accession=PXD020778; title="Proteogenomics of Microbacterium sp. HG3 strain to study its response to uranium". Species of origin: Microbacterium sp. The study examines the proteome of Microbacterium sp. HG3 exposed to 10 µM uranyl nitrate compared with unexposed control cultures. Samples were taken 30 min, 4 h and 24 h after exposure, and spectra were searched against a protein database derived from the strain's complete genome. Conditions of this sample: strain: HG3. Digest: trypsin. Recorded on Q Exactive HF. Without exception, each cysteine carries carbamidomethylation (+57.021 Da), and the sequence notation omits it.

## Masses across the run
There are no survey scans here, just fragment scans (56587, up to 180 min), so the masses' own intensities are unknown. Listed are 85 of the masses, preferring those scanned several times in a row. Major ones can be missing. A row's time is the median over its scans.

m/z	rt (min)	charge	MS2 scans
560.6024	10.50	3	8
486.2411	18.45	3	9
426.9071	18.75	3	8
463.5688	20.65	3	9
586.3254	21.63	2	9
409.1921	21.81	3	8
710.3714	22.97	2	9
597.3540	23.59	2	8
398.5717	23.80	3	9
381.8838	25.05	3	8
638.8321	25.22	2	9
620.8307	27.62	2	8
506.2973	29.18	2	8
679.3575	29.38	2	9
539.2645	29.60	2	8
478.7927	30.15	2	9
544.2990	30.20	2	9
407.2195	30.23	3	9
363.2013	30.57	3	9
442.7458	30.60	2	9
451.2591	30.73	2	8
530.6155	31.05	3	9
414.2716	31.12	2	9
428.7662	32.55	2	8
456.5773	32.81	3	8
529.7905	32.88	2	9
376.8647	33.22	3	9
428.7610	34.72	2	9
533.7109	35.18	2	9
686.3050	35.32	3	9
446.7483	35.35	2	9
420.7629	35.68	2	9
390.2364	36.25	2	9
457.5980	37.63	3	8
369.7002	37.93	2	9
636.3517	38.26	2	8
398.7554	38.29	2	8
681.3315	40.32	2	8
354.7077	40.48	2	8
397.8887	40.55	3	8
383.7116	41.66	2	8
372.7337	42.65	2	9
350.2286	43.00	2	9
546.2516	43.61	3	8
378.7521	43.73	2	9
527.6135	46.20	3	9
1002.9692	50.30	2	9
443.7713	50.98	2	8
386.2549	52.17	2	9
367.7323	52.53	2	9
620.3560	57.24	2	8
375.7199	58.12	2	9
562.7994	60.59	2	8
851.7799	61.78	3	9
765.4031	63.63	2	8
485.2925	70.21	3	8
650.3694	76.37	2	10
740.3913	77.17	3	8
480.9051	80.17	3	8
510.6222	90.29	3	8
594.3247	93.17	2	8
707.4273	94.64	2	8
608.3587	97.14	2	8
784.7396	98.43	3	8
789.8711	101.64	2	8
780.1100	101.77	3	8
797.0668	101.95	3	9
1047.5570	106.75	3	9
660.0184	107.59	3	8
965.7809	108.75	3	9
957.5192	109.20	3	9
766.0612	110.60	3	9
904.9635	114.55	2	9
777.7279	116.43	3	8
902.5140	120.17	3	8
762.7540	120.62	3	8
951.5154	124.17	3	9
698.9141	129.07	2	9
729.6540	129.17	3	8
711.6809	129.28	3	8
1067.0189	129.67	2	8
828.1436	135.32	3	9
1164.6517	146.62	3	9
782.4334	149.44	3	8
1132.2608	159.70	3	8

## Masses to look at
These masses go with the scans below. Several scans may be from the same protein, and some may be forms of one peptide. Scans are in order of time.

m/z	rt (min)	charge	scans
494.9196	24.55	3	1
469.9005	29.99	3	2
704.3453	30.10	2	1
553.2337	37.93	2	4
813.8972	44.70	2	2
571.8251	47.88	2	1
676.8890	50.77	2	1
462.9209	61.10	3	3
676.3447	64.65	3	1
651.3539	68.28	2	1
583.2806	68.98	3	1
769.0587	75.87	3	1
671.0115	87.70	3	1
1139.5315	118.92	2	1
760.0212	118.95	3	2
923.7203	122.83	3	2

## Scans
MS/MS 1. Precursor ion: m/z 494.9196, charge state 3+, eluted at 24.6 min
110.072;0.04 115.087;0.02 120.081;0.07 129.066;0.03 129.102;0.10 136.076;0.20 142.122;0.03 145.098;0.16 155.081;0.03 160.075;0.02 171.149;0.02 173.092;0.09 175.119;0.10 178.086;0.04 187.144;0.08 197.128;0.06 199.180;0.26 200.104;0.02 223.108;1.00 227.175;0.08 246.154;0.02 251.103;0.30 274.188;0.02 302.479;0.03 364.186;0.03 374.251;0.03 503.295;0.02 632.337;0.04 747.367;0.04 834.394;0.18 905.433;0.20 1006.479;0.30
Peaks accounted for: 175.119 is y1 +R | 246.154 is y2 +A | 374.251 is y3 +K | 503.295 is y4 +E | 632.337 is y5 +E | 747.367 is y6 +D | 834.394 is y7 +S | 905.433 is y8 +A | 1006.479 is y9 +T | 251.103 is b2 +SY | 364.186 is b3 +I | 223.108 is a2 | 145.098 is int. TA-CO | 155.081 is int. TA-H2O | 173.092 is int. TA | 199.180 is int. II-CO | 227.175 is int. II | 136.076 is immonium Y
Peptide call: SYIITASDEEKAR (confidence 99%)

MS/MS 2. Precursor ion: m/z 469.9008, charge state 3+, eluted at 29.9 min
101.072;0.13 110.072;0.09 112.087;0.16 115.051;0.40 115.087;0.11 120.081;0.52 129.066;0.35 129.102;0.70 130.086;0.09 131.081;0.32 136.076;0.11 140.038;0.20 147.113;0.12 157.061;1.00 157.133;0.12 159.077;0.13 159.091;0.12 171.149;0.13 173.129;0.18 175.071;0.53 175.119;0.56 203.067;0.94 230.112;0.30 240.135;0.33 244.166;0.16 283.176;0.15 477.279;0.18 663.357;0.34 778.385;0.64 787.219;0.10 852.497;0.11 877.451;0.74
Peaks accounted for: 175.119 is y1 +R | 477.279 is y4 +SSK | 663.357 is y5 +W | 778.385 is y6 +D | 877.451 is y7 +V | 203.067 is b2 +SD | 175.071 is a2 | 101.072 is int. AG-CO | 129.066 is int. AG | 131.081 is int. GT-CO | 159.077 is int. GT | 230.112 is int. AGT | 112.087 is immonium R-NH3 | 159.091 is immonium W
Peptide call: SDAGTVVDWSSKR (confidence 99%)

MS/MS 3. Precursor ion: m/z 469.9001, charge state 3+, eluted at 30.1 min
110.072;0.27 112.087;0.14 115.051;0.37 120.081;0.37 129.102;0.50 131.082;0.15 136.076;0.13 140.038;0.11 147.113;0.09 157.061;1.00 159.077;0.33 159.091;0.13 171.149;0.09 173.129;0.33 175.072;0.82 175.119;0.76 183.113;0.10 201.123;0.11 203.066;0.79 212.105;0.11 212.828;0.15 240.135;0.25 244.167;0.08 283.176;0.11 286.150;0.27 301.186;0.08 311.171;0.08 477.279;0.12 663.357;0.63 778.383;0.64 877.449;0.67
Same precursor as scan 2 and at about the same time. Shared peaks include that scan's b2, y1, y4, y5, y6 and y7.
Peaks accounted for: 175.119 is y1 +R | 477.279 is y4 +SSK | 663.357 is y5 +W | 778.383 is y6 +D | 877.449 is y7 +V | 203.066 is b2 +SD | 175.072 is a2 | 131.082 is int. GT-CO | 159.077 is int. GT | 173.129 is int. TV-CO | 183.113 is int. TV-H2O | 201.123 is int. TV | 112.087 is immonium R-NH3 | 159.091 is immonium W
Peptide call: SDAGTVVDWSSKR (confidence 99%)

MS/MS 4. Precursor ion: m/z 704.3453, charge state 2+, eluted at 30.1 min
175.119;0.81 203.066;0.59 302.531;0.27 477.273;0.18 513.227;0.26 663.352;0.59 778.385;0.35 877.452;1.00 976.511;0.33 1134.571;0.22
Same neutral mass as scan 3, in a different charge state and at about the same time. Shared peaks include scan 3's b2, y1, y4, y5, y6 and y7.
Peaks accounted for: 175.119 is y1 +R | 477.273 is y4 +SSK | 663.352 is y5 +W | 778.385 is y6 +D | 877.452 is y7 +V | 976.511 is y8 +V | 1134.571 is y10 +GT | 203.066 is b2 +SD | 513.227 is b6-H2O
Peptide call: SDAGTVVDWSSKR (confidence 99%)

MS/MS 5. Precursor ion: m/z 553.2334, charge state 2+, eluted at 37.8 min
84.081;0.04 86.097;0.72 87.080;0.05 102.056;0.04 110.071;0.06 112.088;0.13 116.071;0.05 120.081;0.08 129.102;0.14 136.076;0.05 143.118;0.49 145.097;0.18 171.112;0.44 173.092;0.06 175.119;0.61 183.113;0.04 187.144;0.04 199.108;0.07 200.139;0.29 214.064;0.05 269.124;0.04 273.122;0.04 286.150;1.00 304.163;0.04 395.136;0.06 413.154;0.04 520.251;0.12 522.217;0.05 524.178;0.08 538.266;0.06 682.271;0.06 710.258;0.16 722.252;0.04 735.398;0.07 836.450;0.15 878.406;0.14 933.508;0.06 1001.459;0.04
Peaks accounted for: -
Peptide call: no confident match

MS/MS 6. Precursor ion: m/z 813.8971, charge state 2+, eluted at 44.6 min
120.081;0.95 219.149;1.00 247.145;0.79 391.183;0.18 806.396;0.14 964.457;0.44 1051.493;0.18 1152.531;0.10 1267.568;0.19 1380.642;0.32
Peaks accounted for: 391.183 is y3 +DEK | 806.396 is y8 | 964.457 is y10 +GT | 1051.493 is y11 +S | 1152.531 is y12 +T | 1267.568 is y13 +D | 1380.642 is y14 +L | 247.145 is b2 +VF | 219.149 is a2 | 120.081 is immonium F
Peptide call: VFLDTSGTGTTGVDEK (confidence 90%)

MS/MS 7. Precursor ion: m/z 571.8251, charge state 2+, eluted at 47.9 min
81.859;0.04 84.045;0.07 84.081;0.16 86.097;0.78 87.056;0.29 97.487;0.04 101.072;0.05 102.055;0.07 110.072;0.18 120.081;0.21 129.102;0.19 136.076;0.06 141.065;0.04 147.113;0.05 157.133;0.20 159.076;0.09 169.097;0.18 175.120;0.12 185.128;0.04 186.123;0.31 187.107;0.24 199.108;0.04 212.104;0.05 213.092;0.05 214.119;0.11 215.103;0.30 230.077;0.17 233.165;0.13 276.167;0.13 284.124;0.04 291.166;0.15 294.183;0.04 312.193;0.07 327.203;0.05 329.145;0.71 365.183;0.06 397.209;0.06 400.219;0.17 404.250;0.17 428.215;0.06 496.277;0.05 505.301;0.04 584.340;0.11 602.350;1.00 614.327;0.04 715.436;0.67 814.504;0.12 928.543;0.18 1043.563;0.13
Peaks accounted for: 147.113 is y1 +K | 291.166 is y3 +GS | 404.250 is y4 +I | 505.301 is y5 +T | 602.350 is y6 +P | 715.436 is y7 +L | 814.504 is y8 +V | 928.543 is y9 +N | 1043.563 is y10 +D | 215.103 is b2 +VD | 329.145 is b3 +N | 428.215 is b4 +V | 129.102 is y1-H2O | 584.340 is y6-H2O | 187.107 is a2 | 400.219 is a4 | 186.123 is int. NV-CO | 199.108 is int. PT | 214.119 is int. NV | 230.077 is int. DN | 294.183 is int. LPT-H2O | 312.193 is int. LPT | 327.203 is int. NVL | 84.081 is immonium K-NH3 | 86.097 is immonium L/I | 87.056 is immonium N
Peptide call: VDNVLPTIGSK (confidence 99%)
From: Aminotransferase (dapC, A0AAJ5V954, Microbacterium maritypicum)

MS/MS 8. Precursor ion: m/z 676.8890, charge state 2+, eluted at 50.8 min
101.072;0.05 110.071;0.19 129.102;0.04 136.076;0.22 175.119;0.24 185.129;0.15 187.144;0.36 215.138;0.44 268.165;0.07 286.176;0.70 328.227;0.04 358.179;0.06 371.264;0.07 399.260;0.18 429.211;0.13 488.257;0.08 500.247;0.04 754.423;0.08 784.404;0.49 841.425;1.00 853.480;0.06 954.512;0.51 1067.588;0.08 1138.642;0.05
Peaks accounted for: 175.119 is y1 +R | 488.257 is y5 | 784.404 is y8 +PAQ | 841.425 is y9 +G | 954.512 is y10 +L | 1067.588 is y11 +L | 1138.642 is y12 +A | 215.138 is b2 +TL | 286.176 is b3 +A | 399.260 is b4 +L | 268.165 is b3-H2O | 187.144 is a2 | 371.264 is a4 | 185.129 is int. LA | 101.072 is immonium Q
Peptide call: TLALLGPAQGGQAR (confidence 99%)
From: Holliday junction branch migration complex subunit RuvA (ruvA, A0AAJ5VE13, Microbacterium maritypicum)

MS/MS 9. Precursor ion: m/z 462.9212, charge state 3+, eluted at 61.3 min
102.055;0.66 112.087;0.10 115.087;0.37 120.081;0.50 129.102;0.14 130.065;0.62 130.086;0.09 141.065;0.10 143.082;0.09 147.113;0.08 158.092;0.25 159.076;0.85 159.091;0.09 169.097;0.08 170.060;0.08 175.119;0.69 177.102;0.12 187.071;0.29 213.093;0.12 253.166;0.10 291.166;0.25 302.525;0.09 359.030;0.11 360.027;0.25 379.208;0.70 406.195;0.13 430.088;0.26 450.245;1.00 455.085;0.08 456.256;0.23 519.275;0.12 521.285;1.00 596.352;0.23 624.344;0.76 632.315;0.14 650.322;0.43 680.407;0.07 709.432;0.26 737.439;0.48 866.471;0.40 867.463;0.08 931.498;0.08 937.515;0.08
Peaks accounted for: 175.119 is y1 +R | 379.208 is y3 +GF | 450.245 is y4 +A | 521.285 is y5 +A | 650.322 is y6 +E | 931.498 is y9 +PAL | 187.071 is b2 +DA | 456.256 is b4 +LR | 624.344 is b6 +PA | 737.439 is b7 +L | 866.471 is b8 +E | 937.515 is b9 +A | 158.092 is y1-NH3 | 632.315 is y6-H2O | 159.076 is a2 | 596.352 is a6 | 709.432 is a7 | 115.087 is int. AA-CO | 143.082 is int. AA | 169.097 is int. PA | 102.055 is immonium E | 112.087 is immonium R-NH3 | 120.081 is immonium F
Peptide call: DALRPALEAAGFR (confidence 99%)
From: Aminotransferase (dapC, A0AAJ5V954, Microbacterium maritypicum)

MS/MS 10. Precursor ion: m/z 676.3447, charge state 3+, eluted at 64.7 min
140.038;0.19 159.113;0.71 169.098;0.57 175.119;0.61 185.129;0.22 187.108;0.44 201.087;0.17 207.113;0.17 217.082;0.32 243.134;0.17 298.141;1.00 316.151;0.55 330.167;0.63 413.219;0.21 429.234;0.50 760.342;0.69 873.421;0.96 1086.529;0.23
Peaks accounted for: 175.119 is y1 +R | 413.219 is y3 +HT | 207.113 is y3²⁺ | 760.342 is y6 +EAM[Oxidation] | 873.421 is y7 +I | 1086.529 is y9 +NV | 187.108 is b2 +VS | 316.151 is b3 +E | 429.234 is b4 +L | 169.098 is b2-H2O | 298.141 is b3-H2O | 159.113 is a2 | 185.129 is int. IA | 201.087 is int. AE | 217.082 is int. SE | 243.134 is int. EL | 330.167 is int. SEL
Peptide call: VSELIAEAGANVIEAM[Oxidation]HTR (confidence 90%)
From: Threonine ammonia-lyase (ilvA, A0ACD4B3C6, Microbacterium maritypicum)

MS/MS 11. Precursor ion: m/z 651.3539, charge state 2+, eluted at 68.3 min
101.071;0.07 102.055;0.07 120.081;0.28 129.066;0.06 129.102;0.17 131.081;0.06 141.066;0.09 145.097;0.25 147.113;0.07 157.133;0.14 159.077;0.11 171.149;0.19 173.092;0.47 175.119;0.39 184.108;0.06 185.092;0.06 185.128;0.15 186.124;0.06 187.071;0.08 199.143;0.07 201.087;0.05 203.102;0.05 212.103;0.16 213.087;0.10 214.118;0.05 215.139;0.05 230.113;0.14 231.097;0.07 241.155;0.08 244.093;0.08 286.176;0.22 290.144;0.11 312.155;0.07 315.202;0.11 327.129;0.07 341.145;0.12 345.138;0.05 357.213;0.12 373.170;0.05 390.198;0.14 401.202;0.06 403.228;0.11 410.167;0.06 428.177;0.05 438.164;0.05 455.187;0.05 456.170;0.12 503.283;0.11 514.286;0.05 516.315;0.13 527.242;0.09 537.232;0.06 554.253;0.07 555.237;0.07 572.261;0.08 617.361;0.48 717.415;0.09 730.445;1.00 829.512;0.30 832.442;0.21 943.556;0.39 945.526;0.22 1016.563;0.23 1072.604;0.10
Peaks accounted for: 175.119 is y1 +R | 290.144 is y2 +D | 403.228 is y3 +I | 516.315 is y4 +L | 617.361 is y5 +T | 730.445 is y6 +I | 829.512 is y7 +V | 943.556 is y8 +N | 1072.604 is y9 +E | 129.066 is b2 +AG | 230.113 is b3 +T | 357.213 is y6-NH3²⁺ | 212.103 is b3-H2O | 341.145 is b4-H2O | 455.187 is b5-H2O | 456.170 is b5-NH3 | 554.253 is b6-H2O | 555.237 is b6-NH3 | 101.071 is a2 | 131.081 is int. GT-CO | 141.066 is int. GT-H2O | 159.077 is int. GT | 186.124 is int. NV-CO | 203.102 is int. TE-CO | 213.087 is int. TE-H2O | 214.118 is int. NV | 215.139 is int. IT | 231.097 is int. TE | 244.093 is int. EN | 327.129 is int. TEN-H2O | 345.138 is int. TEN | 102.055 is immonium E
Peptide call: AGTENVITLIDR (confidence 99%)

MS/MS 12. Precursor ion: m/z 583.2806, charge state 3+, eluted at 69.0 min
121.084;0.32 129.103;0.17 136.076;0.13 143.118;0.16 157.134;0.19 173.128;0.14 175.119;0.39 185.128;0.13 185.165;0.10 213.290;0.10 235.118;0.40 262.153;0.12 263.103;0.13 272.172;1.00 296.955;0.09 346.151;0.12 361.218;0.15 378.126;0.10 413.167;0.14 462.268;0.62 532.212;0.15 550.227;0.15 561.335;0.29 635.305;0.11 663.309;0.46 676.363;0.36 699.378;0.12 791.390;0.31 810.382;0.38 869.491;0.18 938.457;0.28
Peaks accounted for: 175.119 is y1 +R | 262.153 is y2 +S | 361.218 is y3 +V | 462.268 is y4 +T | 561.335 is y5 +V | 676.363 is y6 +D | 791.390 is y7 +D | 938.457 is y8 +F | 235.118 is b2 +HP | 550.227 is b5 +EAD | 663.309 is b6 +I | 810.382 is b7 +F | 346.151 is b3-H2O | 532.212 is b5-H2O | 263.103 is int. FD | 413.167 is int. PEAD
Peptide call: HPEADIFFDDVTVSR (confidence 70%); or HPEADLFFDDVTVSR (confidence 30%)
From: FHA domain-containing protein (NMQ05_07060, A0ACD4B9E2, Microbacterium maritypicum)

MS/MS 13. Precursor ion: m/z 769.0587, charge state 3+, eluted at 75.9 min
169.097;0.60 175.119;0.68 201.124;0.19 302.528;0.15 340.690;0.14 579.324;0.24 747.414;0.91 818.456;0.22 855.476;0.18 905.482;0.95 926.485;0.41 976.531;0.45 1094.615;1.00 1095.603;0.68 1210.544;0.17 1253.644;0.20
Peaks accounted for: 175.119 is y1 +R | 579.324 is y5 | 747.414 is y7 +PA | 818.456 is y8 +A | 976.531 is y10 +AS | 1253.644 is y13 +GGY | 905.482 is b9 | 926.485 is y19-H2O²⁺ | 169.097 is int. AP
Peptide call: QHGIDVVVGFGGYASAPAYVAAR (confidence 90%)

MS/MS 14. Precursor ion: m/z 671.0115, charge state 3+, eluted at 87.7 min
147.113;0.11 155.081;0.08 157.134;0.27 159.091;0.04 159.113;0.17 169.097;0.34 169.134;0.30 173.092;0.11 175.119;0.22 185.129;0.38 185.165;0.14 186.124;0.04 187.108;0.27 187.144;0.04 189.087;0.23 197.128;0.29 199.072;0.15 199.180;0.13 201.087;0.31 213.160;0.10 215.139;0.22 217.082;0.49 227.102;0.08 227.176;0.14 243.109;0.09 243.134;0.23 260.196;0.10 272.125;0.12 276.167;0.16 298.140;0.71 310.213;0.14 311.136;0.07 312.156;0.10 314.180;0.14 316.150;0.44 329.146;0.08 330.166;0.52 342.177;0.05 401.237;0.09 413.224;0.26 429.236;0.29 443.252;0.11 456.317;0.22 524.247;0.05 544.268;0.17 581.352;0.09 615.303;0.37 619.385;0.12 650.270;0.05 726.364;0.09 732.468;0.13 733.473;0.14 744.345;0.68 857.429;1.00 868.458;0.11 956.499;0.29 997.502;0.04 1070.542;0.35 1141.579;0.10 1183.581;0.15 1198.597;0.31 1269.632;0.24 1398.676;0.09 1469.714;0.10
Relative to scan 10, the neutral mass is about 16.00 Da lighter. Shared peaks include scan 10's b2, b3, b4, y1 and y3. Shifted by that mass: that scan's y6 to 744.345, y7 to 857.429, y9 to 1070.542.
Peaks accounted for: 175.119 is y1 +R | 276.167 is y2 +T | 413.224 is y3 +H | 544.268 is y4 +M | 615.303 is y5 +A | 744.345 is y6 +E | 857.429 is y7 +I | 956.499 is y8 +V | 1070.542 is y9 +N | 1141.579 is y10 +A | 1198.597 is y11 +G | 1269.632 is y12 +A | 1398.676 is y13 +E | 1469.714 is y14 +A | 187.108 is b2 +VS | 316.150 is b3 +E | 429.236 is b4 +L | 169.097 is b2-H2O | 298.140 is b3-H2O | 159.113 is a2 | 401.237 is a4 | 157.134 is int. IA-CO | 173.092 is int. AE-CO | 185.129 is int. IA | 185.165 is int. VI-CO | 189.087 is int. SE-CO | 199.072 is int. SE-H2O | 199.180 is int. LI-CO | 201.087 is int. AE | 213.160 is int. VI | 215.139 is int. EL-CO | 217.082 is int. SE | 227.176 is int. LI | 243.109 is int. GAN | 243.134 is int. EL | 272.125 is int. AEA | 312.156 is int. SEL-H2O | 329.146 is int. AEAG | 330.166 is int. SEL | 342.177 is int. GANV | 443.252 is int. SELI
Peptide call: VSELIAEAGANVIEAMHTR (confidence 99%)
From: Threonine ammonia-lyase (ilvA, A0ACD4B3C6, Microbacterium maritypicum)

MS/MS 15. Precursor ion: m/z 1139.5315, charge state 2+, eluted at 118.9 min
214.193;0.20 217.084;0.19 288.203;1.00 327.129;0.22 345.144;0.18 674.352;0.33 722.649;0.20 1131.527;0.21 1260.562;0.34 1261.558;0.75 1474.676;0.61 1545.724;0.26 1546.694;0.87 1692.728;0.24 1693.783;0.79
Peaks accounted for: 288.203 is y2 +LR | 674.352 is y6 | 1131.527 is y11 | 1260.562 is y12 +E | 1474.676 is y14 +DV | 1545.724 is y15 +A | 345.144 is b4 | 327.129 is b4-H2O | 217.084 is int. SE
Peptide call: GASEQLFADVEAEAADAAEDLR (confidence 90%)

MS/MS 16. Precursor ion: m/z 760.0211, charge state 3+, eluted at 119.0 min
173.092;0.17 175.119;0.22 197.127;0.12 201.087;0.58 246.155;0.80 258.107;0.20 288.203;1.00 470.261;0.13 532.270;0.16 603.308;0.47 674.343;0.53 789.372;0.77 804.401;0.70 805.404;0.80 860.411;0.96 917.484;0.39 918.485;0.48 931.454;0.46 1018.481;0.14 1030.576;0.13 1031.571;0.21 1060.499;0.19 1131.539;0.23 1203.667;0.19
Same neutral mass as scan 15, at another charge and at about the same time. Recurring here: that scan's y2, y6 and y11.
Peaks accounted for: 175.119 is y1 +R | 288.203 is y2 +L | 532.270 is y4 +ED | 603.308 is y5 +A | 674.343 is y6 +A | 789.372 is y7 +D | 860.411 is y8 +A | 931.454 is y9 +A | 1060.499 is y10 +E | 1131.539 is y11 +A | 804.401 is b8 | 1018.481 is b10 +DV | 173.092 is int. EA-CO | 201.087 is int. EA | 258.107 is int. EQ
Peptide call: GASEQLFADVEAEAADAAEDLR (confidence 99%)

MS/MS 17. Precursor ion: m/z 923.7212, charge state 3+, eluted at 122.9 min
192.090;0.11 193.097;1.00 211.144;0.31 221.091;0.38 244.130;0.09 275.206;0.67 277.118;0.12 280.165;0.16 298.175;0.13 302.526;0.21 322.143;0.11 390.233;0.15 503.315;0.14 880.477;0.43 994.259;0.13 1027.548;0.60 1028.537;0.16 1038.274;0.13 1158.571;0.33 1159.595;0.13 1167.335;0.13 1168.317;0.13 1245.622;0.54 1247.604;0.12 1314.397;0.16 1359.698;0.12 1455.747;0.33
Peaks accounted for: -
Peptide call: no confident match

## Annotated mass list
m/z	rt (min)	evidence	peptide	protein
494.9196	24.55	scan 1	SYIITASDEEKAR	-
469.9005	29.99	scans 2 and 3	SDAGTVVDWSSKR	-
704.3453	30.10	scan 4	SDAGTVVDWSSKR	-
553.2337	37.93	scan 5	not assigned	-
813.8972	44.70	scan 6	VFLDTSGTGTTGVDEK	-
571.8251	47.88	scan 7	VDNVLPTIGSK	dapC
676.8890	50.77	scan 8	TLALLGPAQGGQAR	ruvA
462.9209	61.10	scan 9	DALRPALEAAGFR	dapC
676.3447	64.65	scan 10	VSELIAEAGANVIEAM[Oxidation]HTR	ilvA
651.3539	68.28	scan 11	AGTENVITLIDR	-
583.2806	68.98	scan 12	HPEADIFFDDVTVSR (I or L uncertain)	FHA domain-containing protein (A0ACD4B9E2)
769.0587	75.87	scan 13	QHGIDVVVGFGGYASAPAYVAAR	-
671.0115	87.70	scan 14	VSELIAEAGANVIEAMHTR	ilvA
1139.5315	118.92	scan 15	GASEQLFADVEAEAADAAEDLR	-
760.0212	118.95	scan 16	GASEQLFADVEAEAADAAEDLR	-
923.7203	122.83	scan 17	not assigned	-

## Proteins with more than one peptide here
- Scans 7 and 9: 2 peptides of Aminotransferase (dapC, A0AAJ5V954, Microbacterium maritypicum). These scans cover residues 85-95 and 289-301 of its 374 residues.